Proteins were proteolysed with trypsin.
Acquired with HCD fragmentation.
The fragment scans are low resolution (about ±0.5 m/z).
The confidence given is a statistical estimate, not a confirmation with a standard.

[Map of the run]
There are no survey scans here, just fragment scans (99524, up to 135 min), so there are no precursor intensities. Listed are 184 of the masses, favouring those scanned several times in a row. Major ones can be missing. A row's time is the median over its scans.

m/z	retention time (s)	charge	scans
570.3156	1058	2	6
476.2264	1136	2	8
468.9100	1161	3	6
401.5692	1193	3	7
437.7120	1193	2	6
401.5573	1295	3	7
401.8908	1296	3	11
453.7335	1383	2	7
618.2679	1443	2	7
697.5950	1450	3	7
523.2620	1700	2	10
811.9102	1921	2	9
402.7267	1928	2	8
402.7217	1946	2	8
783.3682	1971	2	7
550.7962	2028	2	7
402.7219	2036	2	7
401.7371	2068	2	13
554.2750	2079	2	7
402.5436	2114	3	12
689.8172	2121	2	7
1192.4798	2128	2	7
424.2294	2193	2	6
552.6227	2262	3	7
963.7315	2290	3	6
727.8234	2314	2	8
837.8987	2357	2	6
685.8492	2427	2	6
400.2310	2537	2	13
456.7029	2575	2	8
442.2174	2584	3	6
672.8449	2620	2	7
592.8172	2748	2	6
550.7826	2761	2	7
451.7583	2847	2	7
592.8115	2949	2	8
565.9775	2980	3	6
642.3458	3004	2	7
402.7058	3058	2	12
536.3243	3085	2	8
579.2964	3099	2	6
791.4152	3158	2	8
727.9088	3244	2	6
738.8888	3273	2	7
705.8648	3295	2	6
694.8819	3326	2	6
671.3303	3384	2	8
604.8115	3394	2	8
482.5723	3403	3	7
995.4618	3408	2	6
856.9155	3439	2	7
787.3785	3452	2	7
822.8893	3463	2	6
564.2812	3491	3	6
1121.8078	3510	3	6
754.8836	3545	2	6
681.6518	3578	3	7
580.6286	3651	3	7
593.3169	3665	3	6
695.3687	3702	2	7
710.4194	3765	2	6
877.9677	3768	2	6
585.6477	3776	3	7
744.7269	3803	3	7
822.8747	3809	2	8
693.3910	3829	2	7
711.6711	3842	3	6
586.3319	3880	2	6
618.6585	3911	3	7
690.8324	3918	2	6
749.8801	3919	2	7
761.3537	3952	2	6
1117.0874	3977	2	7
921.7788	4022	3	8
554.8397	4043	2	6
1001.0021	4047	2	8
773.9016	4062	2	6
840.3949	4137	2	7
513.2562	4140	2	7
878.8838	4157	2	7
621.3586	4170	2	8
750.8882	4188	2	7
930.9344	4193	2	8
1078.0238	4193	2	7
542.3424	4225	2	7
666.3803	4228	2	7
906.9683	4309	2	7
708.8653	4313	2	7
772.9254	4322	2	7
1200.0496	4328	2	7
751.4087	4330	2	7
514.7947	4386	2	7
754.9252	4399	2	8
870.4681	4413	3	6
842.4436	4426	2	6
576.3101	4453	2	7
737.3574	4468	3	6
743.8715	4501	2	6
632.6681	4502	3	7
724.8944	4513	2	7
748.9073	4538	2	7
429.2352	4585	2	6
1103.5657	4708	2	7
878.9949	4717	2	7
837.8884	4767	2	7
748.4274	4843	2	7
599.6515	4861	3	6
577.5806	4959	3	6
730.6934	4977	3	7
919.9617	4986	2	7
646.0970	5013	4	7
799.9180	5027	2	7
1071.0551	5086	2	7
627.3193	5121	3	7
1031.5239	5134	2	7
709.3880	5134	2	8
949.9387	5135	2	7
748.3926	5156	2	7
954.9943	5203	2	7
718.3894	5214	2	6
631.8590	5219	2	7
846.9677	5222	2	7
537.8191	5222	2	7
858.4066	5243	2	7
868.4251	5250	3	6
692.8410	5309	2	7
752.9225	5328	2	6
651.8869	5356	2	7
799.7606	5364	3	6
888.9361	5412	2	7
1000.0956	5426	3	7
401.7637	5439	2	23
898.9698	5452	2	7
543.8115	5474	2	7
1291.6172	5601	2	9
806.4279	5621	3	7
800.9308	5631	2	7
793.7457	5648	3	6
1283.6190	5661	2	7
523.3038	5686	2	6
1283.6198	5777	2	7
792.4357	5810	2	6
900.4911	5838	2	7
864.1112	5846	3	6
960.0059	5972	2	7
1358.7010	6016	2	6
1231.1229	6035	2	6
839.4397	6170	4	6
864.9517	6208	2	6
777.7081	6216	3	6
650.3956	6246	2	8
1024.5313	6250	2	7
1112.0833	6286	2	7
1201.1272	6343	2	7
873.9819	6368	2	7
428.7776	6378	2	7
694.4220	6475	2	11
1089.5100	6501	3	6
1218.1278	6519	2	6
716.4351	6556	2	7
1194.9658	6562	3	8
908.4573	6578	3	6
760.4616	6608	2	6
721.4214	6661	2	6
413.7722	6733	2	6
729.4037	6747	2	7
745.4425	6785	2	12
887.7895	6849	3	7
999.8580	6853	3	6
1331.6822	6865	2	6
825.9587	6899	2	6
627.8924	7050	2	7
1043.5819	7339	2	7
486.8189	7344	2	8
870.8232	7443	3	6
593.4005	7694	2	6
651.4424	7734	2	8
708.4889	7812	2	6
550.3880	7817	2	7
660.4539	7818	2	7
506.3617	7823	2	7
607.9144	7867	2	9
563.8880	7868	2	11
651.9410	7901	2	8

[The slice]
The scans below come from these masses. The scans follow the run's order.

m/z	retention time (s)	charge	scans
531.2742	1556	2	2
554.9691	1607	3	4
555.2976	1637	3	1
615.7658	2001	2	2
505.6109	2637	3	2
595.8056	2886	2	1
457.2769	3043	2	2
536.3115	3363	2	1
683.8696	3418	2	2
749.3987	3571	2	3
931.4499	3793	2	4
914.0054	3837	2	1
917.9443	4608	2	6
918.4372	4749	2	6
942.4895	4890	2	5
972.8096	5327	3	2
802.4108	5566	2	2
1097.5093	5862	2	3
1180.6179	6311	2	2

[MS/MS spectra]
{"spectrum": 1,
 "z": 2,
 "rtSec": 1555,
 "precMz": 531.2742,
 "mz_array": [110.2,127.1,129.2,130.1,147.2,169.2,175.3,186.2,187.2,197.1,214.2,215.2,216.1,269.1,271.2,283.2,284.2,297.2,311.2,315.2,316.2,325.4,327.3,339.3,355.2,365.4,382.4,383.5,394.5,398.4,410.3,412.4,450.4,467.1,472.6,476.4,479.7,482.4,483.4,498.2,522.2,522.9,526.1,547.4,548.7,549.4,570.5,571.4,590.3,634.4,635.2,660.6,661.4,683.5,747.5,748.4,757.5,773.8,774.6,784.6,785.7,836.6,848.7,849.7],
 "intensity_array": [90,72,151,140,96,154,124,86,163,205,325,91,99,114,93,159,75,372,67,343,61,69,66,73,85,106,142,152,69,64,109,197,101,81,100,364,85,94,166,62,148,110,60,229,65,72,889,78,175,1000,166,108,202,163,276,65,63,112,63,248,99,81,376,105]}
Peptide: VNTISAGPM(+15.99)R, almost certain, 99%
Fragment ions:
mz,ion
175.3,y1+
186.2,a2+
197.1,b2-NH3+
214.2,b2+
297.2,b3-H2O+
315.2,b3+
410.3,b4-H2O+
476.4,y4+
522.2,parent-H2O++
547.4,y5+
634.4,y6+
747.5,y7+
748.4,y7+ isotope
848.7,y8+
849.7,y8+ isotope

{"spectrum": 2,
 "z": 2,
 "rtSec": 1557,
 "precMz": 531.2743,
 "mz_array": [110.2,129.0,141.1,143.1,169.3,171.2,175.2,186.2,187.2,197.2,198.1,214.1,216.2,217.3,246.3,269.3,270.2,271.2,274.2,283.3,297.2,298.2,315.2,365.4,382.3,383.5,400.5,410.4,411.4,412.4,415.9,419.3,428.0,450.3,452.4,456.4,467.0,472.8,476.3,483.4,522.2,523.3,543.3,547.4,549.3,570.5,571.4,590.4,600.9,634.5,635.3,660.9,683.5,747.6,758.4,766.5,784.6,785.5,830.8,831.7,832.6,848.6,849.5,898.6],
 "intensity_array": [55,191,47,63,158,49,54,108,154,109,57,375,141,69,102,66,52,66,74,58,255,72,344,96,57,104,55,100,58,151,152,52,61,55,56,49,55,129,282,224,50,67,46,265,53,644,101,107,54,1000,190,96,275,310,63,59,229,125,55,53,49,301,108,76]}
Same precursor as scan 1 and at about the same time. Recurring here: that scan's b2+, b3+, y1+, y4+, y5+, y6+, y7+ and y8+.
Peptide: VNTISAGPM(+15.99)R, almost certain, 99%
Fragment ions:
mz,ion
175.2,y1+
186.2,a2+
197.2,b2-NH3+
214.1,b2+
274.2,y5++
297.2,b3-H2O+
315.2,b3+
400.5,a4+
410.4,b4-H2O+
419.3,y3+
476.3,y4+
547.4,y5+
634.5,y6+
635.3,y6+ isotope
747.6,y7+
848.6,y8+
849.5,y8+ isotope

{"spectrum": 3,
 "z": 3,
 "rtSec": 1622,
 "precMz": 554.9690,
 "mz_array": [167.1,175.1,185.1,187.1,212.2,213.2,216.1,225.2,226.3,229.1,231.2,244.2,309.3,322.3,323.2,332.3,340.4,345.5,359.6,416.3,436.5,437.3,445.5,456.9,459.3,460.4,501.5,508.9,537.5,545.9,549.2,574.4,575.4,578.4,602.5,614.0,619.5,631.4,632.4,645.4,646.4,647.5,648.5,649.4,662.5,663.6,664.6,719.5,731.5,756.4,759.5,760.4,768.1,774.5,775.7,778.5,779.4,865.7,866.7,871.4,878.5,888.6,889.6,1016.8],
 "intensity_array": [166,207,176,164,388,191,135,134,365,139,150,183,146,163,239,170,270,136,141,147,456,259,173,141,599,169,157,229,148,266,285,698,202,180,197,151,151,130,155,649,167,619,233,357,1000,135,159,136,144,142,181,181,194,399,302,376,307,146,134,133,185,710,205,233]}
Peptide: KPNPPIKNEADNGLR, almost certain, 99%
Fragment ions:
mz,ion
175.1,y1+
226.3,b2+
322.3,b3-H2O+
323.2,b3-NH3+ or y6++
445.5,b8++
459.3,y4+
460.4,y4+ isotope
508.9,y9++
549.2,parent-H2O+++
574.4,y5+
575.4,y5+ isotope
614.0,y11++
619.5,a6+
645.4,y6+
646.4,y6+ isotope
647.5,b6+
648.5,b6+ isotope
662.5,y12++
719.5,y13++
768.1,y14++
774.5,y7+
888.6,y8+

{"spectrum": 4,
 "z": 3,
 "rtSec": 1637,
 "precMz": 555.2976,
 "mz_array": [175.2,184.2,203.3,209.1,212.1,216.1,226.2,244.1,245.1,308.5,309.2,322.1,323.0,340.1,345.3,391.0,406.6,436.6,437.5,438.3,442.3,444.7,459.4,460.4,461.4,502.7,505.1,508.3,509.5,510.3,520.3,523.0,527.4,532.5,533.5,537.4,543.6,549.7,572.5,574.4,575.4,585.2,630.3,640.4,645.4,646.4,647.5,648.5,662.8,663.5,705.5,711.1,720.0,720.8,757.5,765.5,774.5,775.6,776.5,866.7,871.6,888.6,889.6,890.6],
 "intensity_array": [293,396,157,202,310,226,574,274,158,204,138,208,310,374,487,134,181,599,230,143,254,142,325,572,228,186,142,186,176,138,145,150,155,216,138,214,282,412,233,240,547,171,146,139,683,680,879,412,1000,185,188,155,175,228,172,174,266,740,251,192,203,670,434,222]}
Relative to scan 3, the neutral mass is about 0.99 Da heavier. Recurring here: scan 3's b2+, b6+, y1+ and y12++.
Peptide: KPNPPIKNEADN(+0.98)GLR, more likely than not, 65%; alternatively KPNPPIKN(+0.98)EADNGLR, less likely, 20%; alternatively something else, less likely, 15%
Fragment ions for the first candidate:
mz,ion
175.2,y1+
226.2,b2+
345.3,y3+
442.3,y4-H2O+ or y12+++
460.4,y4+
461.4,y4+ isotope
549.7,parent-H2O+++
575.4,y5+
646.4,y6+
647.5,b6+
648.5,b6+ isotope
662.8,y12++
720.0,y13++
775.6,b7+
776.5,b7+ isotope
871.6,b8-H2O+

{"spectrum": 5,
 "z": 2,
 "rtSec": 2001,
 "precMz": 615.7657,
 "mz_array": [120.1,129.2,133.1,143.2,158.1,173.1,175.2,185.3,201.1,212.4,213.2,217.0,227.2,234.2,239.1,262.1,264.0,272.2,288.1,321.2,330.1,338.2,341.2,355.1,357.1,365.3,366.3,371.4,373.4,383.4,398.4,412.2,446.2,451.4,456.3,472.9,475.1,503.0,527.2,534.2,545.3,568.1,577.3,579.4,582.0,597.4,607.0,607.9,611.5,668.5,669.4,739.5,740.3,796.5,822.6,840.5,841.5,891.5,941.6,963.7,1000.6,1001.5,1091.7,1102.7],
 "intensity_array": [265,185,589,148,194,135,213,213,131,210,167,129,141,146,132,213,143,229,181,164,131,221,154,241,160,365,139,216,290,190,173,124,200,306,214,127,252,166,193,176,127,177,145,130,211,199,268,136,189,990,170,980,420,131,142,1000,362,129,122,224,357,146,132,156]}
Peptide: ETC(+57.02)TAGC(+57.02)IYR, almost certain, 99%
Fragment ions:
mz,ion
158.1,y1-NH3+
175.2,y1+
321.2,y2-NH3+
338.2,y2+
451.4,y3+
545.3,b5-H2O+
607.0,parent-H2O++
611.5,y4+
668.5,y5+
669.4,y5+ isotope
739.5,y6+
840.5,y7+
841.5,y7+ isotope
1000.6,y8+
1001.5,y8+ isotope

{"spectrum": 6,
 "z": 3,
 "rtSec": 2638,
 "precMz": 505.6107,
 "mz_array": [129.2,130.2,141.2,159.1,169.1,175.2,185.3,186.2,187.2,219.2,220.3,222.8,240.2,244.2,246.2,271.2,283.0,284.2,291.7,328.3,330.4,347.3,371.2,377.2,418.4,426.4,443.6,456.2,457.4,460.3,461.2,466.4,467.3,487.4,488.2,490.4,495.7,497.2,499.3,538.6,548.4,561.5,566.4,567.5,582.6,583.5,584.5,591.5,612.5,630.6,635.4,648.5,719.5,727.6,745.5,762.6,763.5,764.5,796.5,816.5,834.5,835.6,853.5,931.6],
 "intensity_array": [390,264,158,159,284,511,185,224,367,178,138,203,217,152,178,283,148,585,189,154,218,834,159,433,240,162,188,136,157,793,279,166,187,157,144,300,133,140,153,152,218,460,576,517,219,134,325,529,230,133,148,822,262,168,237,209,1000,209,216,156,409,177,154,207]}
Peptide: QKIDVPADSTITAR, almost certain, 99%
Fragment ions:
mz,ion
129.2,b2++
175.2,y1+
246.2,y2+
347.3,y3+
377.2,b7++
460.3,y4+
461.2,y4+ isotope
466.4,y9++
561.5,y5+
566.4,b5-H2O+
584.5,b5+
635.4,b12++
648.5,y6+
763.5,y7+
764.5,y7+ isotope
834.5,y8+
835.6,y8+ isotope
931.6,y9+

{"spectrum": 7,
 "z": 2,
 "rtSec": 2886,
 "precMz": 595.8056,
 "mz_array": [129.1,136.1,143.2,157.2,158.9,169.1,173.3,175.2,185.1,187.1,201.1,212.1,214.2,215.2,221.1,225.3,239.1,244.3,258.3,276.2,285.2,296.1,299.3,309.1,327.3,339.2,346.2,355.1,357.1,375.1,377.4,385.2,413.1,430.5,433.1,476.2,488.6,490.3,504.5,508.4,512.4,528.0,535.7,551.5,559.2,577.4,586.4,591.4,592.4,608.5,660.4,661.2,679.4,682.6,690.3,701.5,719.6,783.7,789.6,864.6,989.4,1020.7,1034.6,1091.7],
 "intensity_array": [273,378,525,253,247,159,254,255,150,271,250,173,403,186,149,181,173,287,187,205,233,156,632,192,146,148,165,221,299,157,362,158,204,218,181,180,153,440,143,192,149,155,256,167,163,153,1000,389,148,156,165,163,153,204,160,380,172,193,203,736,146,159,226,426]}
Peptide: VGGLYDPNVEK, almost certain, 99%
Fragment ions:
mz,ion
129.1,a2+ or y1-H2O+
136.1,Imm-Y
157.2,b2+
214.2,b3+
276.2,y2+
299.3,a4+
327.3,b4+
433.1,y7++
490.3,b5+
577.4,a6+
586.4,y5+
701.5,y6+
864.6,y7+
1034.6,y9+
1091.7,y10+

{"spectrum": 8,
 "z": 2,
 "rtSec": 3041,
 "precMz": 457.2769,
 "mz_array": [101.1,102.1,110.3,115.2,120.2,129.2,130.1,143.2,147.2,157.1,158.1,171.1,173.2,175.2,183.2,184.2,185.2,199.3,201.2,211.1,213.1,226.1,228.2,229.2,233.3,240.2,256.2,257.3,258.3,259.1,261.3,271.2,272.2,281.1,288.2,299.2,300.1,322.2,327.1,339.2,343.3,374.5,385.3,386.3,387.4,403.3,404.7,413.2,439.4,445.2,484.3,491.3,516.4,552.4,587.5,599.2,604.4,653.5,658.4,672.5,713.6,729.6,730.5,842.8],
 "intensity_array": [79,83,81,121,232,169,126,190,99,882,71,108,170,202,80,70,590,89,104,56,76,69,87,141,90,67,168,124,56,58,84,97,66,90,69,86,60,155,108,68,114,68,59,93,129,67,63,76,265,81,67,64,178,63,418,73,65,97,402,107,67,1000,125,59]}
Peptide: ALAAAEVLR, almost certain, 99%
Fragment ions:
mz,ion
157.1,a2+ or y1-H2O+
175.2,y1+
185.2,b2+
228.2,a3+
256.2,b3+
271.2,y2-NH3+
288.2,y2+
327.1,b4+
387.4,y3+
516.4,y4+
587.5,y5+
658.4,y6+
729.6,y7+
730.5,y7+ isotope

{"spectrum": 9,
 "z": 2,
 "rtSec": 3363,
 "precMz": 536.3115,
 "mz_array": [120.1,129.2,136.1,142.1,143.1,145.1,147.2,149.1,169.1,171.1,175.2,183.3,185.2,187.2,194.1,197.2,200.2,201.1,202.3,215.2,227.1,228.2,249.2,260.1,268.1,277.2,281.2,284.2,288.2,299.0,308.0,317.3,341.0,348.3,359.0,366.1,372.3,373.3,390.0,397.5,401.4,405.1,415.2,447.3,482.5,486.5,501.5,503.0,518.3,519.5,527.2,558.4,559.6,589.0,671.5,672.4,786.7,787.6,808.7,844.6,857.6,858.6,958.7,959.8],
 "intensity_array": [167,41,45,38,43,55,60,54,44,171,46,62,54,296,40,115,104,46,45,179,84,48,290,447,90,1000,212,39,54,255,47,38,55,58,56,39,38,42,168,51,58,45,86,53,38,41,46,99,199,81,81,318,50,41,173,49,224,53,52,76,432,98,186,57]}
Peptide: ITADLGQVVR, almost certain, 99%
Fragment ions:
mz,ion
175.2,y1+
187.2,a2+
197.2,b2-H2O+
215.2,b2+
268.1,b3-H2O+
401.4,b4+
501.5,y4+
558.4,y5+
559.6,y5+ isotope
671.5,y6+
672.4,y6+ isotope
786.7,y7+
787.6,y7+ isotope
857.6,y8+
858.6,y8+ isotope
958.7,y9+
959.8,y9+ isotope

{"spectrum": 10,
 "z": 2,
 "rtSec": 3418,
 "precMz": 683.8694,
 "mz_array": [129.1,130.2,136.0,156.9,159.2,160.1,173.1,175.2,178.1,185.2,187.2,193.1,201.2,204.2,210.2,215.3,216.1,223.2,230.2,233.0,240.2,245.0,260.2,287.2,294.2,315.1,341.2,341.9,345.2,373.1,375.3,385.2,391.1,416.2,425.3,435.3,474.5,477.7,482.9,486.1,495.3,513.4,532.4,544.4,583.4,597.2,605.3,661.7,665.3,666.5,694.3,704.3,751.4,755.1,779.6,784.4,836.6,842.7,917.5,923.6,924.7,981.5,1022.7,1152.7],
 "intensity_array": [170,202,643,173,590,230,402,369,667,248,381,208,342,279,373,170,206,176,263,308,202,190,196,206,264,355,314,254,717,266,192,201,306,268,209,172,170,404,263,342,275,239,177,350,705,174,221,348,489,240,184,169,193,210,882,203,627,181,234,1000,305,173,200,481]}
Peptide: TGADVSGPVPLPTR, almost certain, 99%
Fragment ions:
mz,ion
159.2,b2+
175.2,y1+
230.2,b3+
345.2,b4+
513.4,b6-H2O+
583.4,y5+
779.6,y7+
784.4,b9+
836.6,y8+
923.6,y9+
924.7,y9+ isotope
1022.7,y10+

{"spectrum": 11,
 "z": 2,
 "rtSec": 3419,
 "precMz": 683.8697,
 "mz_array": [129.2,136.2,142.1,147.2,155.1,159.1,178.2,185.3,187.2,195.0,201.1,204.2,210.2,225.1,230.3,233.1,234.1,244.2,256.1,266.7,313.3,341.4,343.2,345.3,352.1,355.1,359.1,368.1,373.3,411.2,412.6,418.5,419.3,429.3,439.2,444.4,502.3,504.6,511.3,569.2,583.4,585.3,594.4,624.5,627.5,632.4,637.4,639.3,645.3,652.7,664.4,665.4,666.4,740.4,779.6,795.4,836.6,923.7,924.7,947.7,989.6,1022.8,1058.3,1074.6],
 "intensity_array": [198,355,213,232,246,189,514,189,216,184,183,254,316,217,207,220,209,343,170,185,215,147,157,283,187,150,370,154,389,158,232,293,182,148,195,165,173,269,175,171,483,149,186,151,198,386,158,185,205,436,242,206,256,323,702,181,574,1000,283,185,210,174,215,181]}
The same precursor as scan 10 and at about the same time. Recurring here: scan 10's b2+, b3+, b4+, y5+, y7+, y8+, y9+ and y10+.
Peptide: TGADVSGPVPLPTR, almost certain, 99%
Fragment ions:
mz,ion
159.1,b2+
230.3,b3+
345.3,b4+
373.3,y3+
444.4,b5+
583.4,y5+
779.6,y7+
836.6,y8+
923.7,y9+
924.7,y9+ isotope
1022.8,y10+

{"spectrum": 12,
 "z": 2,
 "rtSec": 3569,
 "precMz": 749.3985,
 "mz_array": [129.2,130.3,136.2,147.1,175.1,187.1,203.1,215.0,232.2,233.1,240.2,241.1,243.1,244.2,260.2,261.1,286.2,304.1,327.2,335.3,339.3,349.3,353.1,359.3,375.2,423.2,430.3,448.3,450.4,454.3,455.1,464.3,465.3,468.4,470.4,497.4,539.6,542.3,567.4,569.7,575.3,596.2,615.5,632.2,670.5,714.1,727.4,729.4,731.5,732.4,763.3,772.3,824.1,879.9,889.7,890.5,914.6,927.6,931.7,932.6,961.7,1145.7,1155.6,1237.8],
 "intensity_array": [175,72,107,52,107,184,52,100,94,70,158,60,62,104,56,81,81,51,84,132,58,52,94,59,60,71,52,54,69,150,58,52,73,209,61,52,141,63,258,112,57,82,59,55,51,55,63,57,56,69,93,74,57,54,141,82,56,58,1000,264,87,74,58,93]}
Compared with scan 6, this peptide measures about 17.03 Da lighter. Shared peaks include scan 6's y1+, y7+ and y9+. Shifted by that mass: that scan's b5+ to 567.4.
Peptide: (-17.03)-QKIDVPADSTITAR, highly likely, 90%
Fragment ions:
mz,ion
175.1,y1+
240.2,b2+
335.3,b3-H2O+
353.1,b3+
450.4,b4-H2O+
468.4,b4+
567.4,b5+
763.3,y7+
914.6,y9-NH3+
931.7,y9+
932.6,y9+ isotope
1145.7,y11+

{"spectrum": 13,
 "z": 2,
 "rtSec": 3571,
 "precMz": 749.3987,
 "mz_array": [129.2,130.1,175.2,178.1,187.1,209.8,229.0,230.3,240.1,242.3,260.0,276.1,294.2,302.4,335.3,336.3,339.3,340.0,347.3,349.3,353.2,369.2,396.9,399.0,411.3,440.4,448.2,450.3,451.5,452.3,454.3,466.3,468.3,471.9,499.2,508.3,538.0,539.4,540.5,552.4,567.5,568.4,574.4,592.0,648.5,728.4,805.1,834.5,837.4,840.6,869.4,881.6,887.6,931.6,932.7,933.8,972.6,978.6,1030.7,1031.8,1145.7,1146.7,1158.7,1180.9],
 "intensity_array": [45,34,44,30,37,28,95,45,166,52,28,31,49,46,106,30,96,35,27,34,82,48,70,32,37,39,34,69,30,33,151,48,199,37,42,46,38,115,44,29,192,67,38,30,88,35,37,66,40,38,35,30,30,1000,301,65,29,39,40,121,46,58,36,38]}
The same precursor as scan 12 and at about the same time. Recurring here: scan 12's b2+, b3+, b4+, b5+, y1+, y9+ and y11+.
Peptide: (-17.03)-QKIDVPADSTITAR, almost certain, 99%
Fragment ions:
mz,ion
175.2,y1+
240.1,b2+
335.3,b3-H2O+
347.3,y3+
353.2,b3+
440.4,a4+
450.3,b4-H2O+
468.3,b4+
539.4,a5+
567.5,b5+
568.4,b5+ isotope
648.5,y6+
834.5,y8+
931.6,y9+
932.7,y9+ isotope
1030.7,y10+
1145.7,y11+

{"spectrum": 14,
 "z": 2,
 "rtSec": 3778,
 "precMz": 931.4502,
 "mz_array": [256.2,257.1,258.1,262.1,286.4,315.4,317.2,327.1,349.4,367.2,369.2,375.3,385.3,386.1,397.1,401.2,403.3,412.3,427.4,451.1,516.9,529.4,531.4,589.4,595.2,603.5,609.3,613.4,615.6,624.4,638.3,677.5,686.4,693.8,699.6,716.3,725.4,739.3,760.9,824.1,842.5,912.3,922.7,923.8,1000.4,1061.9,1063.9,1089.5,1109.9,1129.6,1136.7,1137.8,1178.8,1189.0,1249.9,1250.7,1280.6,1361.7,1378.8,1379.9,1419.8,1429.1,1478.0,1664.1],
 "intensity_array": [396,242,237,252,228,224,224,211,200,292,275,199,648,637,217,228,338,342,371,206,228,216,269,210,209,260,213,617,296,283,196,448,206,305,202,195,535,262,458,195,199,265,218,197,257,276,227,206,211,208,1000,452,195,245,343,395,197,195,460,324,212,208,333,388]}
Peptide: TPWVELGSSDTANTQQK, highly likely, 90%
Fragment ions:
mz,ion
367.2,b3-H2O+
385.3,b3+
403.3,y3+
613.4,b5+
842.5,a8+
922.7,parent-H2O++
1136.7,y11+
1137.8,y11+ isotope
1249.9,y12+
1361.7,y13-NH3+
1378.8,y13+
1379.9,y13+ isotope
1478.0,y14+
1664.1,y15+

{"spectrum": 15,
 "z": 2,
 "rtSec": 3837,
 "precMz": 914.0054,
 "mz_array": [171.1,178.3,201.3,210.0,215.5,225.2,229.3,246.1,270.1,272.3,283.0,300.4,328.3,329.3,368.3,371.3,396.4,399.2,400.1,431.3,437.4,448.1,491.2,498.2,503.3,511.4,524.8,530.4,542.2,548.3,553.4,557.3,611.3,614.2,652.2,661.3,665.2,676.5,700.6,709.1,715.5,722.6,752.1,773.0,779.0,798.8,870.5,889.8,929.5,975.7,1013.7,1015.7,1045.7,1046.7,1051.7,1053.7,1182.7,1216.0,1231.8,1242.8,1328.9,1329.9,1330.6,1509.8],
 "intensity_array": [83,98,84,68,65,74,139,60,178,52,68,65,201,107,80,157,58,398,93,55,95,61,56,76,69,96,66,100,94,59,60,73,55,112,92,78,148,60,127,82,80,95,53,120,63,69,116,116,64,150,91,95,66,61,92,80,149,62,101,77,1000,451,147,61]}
Peptide: AVVEVPANASGTVQSVAVK selected as M+1, almost certain, 99%
Fragment ions:
mz,ion
171.1,b2+
229.3,y2-NH3+
246.1,y2+
270.1,b3+
300.4,y3-NH3+
371.3,a4+
399.2,b4+
400.1,b4+ isotope
498.2,b5+
503.3,y5+
665.2,y14++
779.0,y16++
975.7,y10+
1231.8,y13+
1328.9,y14+
1329.9,y14+ isotope
1509.8,b16+

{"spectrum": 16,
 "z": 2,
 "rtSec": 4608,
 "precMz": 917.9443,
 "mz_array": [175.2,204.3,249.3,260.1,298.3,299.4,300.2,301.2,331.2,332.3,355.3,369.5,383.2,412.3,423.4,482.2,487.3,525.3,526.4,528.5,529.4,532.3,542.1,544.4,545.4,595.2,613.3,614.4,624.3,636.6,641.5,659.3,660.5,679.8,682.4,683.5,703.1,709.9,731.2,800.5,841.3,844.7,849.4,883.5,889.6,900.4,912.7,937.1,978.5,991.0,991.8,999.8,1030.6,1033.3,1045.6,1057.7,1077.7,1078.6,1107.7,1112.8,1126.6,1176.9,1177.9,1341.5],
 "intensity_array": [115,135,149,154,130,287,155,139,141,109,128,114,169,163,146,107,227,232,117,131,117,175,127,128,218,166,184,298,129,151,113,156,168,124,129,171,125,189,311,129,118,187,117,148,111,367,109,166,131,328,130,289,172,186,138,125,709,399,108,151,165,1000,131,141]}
Peptide: DTNGDGVVSPQEAAAYIK, highly likely, 90%
Fragment ions:
mz,ion
331.2,b3+
423.4,y3+
636.6,y6+
641.5,b7-H2O+
991.0,y9+
1077.7,y10+
1078.6,y10+ isotope
1176.9,y11+
1177.9,y11+ isotope

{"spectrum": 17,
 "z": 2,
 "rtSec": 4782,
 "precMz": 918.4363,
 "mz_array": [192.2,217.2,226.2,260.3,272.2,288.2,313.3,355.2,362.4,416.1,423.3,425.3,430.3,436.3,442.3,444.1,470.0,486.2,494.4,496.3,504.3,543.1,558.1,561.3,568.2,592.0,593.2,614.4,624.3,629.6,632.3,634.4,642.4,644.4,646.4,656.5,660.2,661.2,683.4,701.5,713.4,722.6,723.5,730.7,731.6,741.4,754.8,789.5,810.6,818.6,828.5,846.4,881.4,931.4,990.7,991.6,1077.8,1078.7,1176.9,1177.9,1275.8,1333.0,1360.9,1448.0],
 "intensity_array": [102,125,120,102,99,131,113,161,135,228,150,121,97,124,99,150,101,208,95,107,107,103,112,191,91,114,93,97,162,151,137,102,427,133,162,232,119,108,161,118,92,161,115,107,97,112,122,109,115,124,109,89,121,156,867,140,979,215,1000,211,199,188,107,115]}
Relative to scan 16, the neutral mass is about 0.98 Da heavier. Shared peaks include that scan's y3+, y9+, y10+ and y11+.
Peptide: DTN(+0.98)GDGVVSPQEAAAYIK, highly likely, 90%
Fragment ions:
mz,ion
217.2,b2+
260.3,y2+
423.3,y3+
486.2,b5-H2O+
494.4,y4+
504.3,b5+
561.3,b6+
632.3,a7+
642.4,b7-H2O+
660.2,b7+
741.4,b8-H2O+
810.6,y16++
828.5,b9-H2O+
846.4,b9+
990.7,y9+
991.6,y9+ isotope
1077.8,y10+
1078.7,y10+ isotope
1176.9,y11+
1177.9,y11+ isotope
1275.8,y12+
1333.0,y13+
1448.0,y14+

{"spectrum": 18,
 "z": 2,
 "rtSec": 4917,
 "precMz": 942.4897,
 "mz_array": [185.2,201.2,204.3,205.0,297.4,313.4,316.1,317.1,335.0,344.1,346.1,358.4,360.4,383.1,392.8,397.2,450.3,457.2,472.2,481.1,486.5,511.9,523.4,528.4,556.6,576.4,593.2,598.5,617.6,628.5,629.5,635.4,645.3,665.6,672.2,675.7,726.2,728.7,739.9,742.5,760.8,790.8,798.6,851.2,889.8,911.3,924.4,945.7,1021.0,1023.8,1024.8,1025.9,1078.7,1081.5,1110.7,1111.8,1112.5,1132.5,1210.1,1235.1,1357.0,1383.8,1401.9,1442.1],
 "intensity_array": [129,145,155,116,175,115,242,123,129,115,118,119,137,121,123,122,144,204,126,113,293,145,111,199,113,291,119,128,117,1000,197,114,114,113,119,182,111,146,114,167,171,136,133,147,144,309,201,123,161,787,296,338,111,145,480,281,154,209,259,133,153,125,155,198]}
Peptide: SLDLVM(+15.99)VSPQAVPPVC(+57.02)R, almost certain, 99%
Fragment ions:
mz,ion
201.2,b2+
316.1,b3+
528.4,b5+
628.5,y5+
629.5,y5+ isotope
675.7,b6+
728.7,y13++
798.6,y7+
1023.8,y9+
1024.8,y9+ isotope
1110.7,y10+
1111.8,y10+ isotope
1357.0,y12+

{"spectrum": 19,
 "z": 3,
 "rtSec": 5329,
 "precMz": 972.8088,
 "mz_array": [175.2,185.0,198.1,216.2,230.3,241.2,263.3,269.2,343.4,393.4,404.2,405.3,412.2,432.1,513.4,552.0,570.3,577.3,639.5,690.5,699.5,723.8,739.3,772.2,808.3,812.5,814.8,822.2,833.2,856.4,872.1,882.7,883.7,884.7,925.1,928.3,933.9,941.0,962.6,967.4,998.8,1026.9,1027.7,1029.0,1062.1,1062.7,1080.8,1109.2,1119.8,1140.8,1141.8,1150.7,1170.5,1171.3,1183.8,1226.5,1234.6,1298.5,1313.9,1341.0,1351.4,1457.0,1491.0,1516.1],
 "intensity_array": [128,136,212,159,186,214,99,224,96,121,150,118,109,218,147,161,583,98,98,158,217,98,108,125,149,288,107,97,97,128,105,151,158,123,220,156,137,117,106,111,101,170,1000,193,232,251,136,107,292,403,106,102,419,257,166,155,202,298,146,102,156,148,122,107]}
Peptide: GGTAYQTDAGFTGPHDSIIGSAIEGPLQR, almost certain, 99%
Fragment ions:
mz,ion
175.2,y1+
198.1,b3-H2O+
216.2,b3+
269.2,b4-H2O+
513.4,y4+
570.3,y5+
699.5,y6+
812.5,y7+
883.7,y8+
1026.9,y20++
1027.7,y10+
1062.1,y21++
1119.8,y22++
1140.8,y11+
1141.8,y11+ isotope
1170.5,y23++ or b12+
1234.6,y24++
1341.0,y13+
1351.4,y26++

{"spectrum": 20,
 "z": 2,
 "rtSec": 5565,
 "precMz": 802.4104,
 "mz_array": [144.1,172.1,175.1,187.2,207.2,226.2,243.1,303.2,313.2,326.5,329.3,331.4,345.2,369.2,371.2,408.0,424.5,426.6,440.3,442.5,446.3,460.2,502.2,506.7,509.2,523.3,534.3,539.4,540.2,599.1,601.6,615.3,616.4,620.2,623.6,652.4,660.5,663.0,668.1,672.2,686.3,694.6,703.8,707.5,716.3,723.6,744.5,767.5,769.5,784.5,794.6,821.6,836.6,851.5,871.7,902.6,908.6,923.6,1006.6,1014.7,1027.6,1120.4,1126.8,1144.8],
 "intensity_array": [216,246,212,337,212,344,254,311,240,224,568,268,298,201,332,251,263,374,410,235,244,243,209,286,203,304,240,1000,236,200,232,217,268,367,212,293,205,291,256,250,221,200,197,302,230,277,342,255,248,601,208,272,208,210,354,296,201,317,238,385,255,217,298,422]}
Peptide: GDTFLM(+15.99)EAALPLPGR, almost certain, 99%
Fragment ions:
mz,ion
175.1,y1+
329.3,y3+
442.5,y4+
534.3,b5+
539.4,y5+
540.2,y5+ isotope
652.4,y6+
723.6,y7+
794.6,y8+
923.6,y9+

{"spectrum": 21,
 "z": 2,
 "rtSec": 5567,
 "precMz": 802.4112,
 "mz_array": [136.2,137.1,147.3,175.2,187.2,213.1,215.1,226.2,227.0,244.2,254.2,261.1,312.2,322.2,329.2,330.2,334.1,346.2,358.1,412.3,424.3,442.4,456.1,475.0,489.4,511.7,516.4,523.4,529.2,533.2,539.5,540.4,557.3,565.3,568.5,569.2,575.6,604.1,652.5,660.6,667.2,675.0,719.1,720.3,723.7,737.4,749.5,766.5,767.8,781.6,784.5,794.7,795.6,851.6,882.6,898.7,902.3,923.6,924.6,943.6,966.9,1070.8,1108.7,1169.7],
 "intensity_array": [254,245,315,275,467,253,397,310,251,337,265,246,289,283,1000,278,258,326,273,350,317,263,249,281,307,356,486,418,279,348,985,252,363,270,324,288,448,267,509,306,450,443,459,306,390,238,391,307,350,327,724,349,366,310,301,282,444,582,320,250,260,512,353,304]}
Same precursor as scan 20 and at about the same time. The peaks in common include scan 20's y1+, y3+, y4+, y5+, y6+, y7+, y8+ and y9+.
Peptide: GDTFLM(+15.99)EAALPLPGR, almost certain, 99%
Fragment ions:
mz,ion
175.2,y1+
312.2,y3-NH3+
329.2,y3+
424.3,y4-H2O+
442.4,y4+
516.4,b5-H2O+
539.5,y5+
540.4,y5+ isotope
652.5,y6+
723.7,y7+
794.7,y8+
923.6,y9+
924.6,y9+ isotope
1070.8,y10+

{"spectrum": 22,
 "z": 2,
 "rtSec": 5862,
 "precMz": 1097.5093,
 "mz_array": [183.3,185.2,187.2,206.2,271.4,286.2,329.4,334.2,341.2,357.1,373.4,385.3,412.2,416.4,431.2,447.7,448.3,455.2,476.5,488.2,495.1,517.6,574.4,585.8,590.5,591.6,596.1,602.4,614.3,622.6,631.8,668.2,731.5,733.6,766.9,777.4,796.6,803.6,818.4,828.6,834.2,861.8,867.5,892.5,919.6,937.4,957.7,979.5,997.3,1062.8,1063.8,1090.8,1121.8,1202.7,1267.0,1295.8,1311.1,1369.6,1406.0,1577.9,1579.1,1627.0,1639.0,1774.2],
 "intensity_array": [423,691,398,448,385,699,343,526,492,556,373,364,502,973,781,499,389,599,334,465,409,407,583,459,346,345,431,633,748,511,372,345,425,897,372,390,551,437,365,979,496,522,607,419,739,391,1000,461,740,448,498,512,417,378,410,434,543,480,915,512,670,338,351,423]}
Peptide: VWAFLGDGEM(+15.99)DEPESVGAIR, highly likely, 90%
Fragment ions:
mz,ion
286.2,b2+
329.4,a3+
357.1,b3+
416.4,y4+
602.4,y6+
731.5,y7+
828.6,y8+
919.6,y17++
957.7,y9+
1406.0,y13+
1577.9,y15+

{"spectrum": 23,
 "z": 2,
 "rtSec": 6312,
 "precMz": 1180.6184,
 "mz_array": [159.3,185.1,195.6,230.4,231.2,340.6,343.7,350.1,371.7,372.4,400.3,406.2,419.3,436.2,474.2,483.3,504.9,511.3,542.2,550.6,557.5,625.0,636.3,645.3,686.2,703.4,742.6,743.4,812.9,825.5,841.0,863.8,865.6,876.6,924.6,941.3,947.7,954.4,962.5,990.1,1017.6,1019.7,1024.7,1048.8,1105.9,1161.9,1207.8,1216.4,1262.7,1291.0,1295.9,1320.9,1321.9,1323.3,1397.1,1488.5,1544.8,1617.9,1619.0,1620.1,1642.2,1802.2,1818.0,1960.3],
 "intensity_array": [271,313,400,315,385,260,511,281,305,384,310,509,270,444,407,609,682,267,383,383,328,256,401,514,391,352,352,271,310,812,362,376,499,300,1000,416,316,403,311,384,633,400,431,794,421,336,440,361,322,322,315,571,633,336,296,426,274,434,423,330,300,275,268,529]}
Peptide: AVTQAASLGQLGTITGESWAELR selected as M+1, more likely than not, 75%; alternatively something else, less likely, 25%
Fragment ions:
mz,ion
159.3,Imm-W
400.3,b4+
742.6,b8+
947.7,y8+
1048.8,y9+
1161.9,y10+
1262.7,y11+
1617.9,y15+
1619.0,y15+ isotope
1818.0,y17+
1960.3,y19+

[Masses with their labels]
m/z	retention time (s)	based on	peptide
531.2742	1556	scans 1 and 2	VNTISAGPM(+15.99)R
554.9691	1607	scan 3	KPNPPIKNEADNGLR
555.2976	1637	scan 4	KPNPPIKNEADN(+0.98)GLR (site uncertain)
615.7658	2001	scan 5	ETC(+57.02)TAGC(+57.02)IYR
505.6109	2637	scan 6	QKIDVPADSTITAR
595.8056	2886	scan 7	VGGLYDPNVEK
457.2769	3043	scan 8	ALAAAEVLR
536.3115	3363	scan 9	ITADLGQVVR
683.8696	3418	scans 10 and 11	TGADVSGPVPLPTR
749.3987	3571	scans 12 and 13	(-17.03)-QKIDVPADSTITAR
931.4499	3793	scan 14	TPWVELGSSDTANTQQK
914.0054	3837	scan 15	AVVEVPANASGTVQSVAVK selected as M+1
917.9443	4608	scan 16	DTNGDGVVSPQEAAAYIK
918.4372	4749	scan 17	DTN(+0.98)GDGVVSPQEAAAYIK
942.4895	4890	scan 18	SLDLVM(+15.99)VSPQAVPPVC(+57.02)R
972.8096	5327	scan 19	GGTAYQTDAGFTGPHDSIIGSAIEGPLQR
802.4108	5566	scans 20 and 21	GDTFLM(+15.99)EAALPLPGR
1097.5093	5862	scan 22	VWAFLGDGEM(+15.99)DEPESVGAIR
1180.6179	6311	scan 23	AVTQAASLGQLGTITGESWAELR selected as M+1 (uncertain)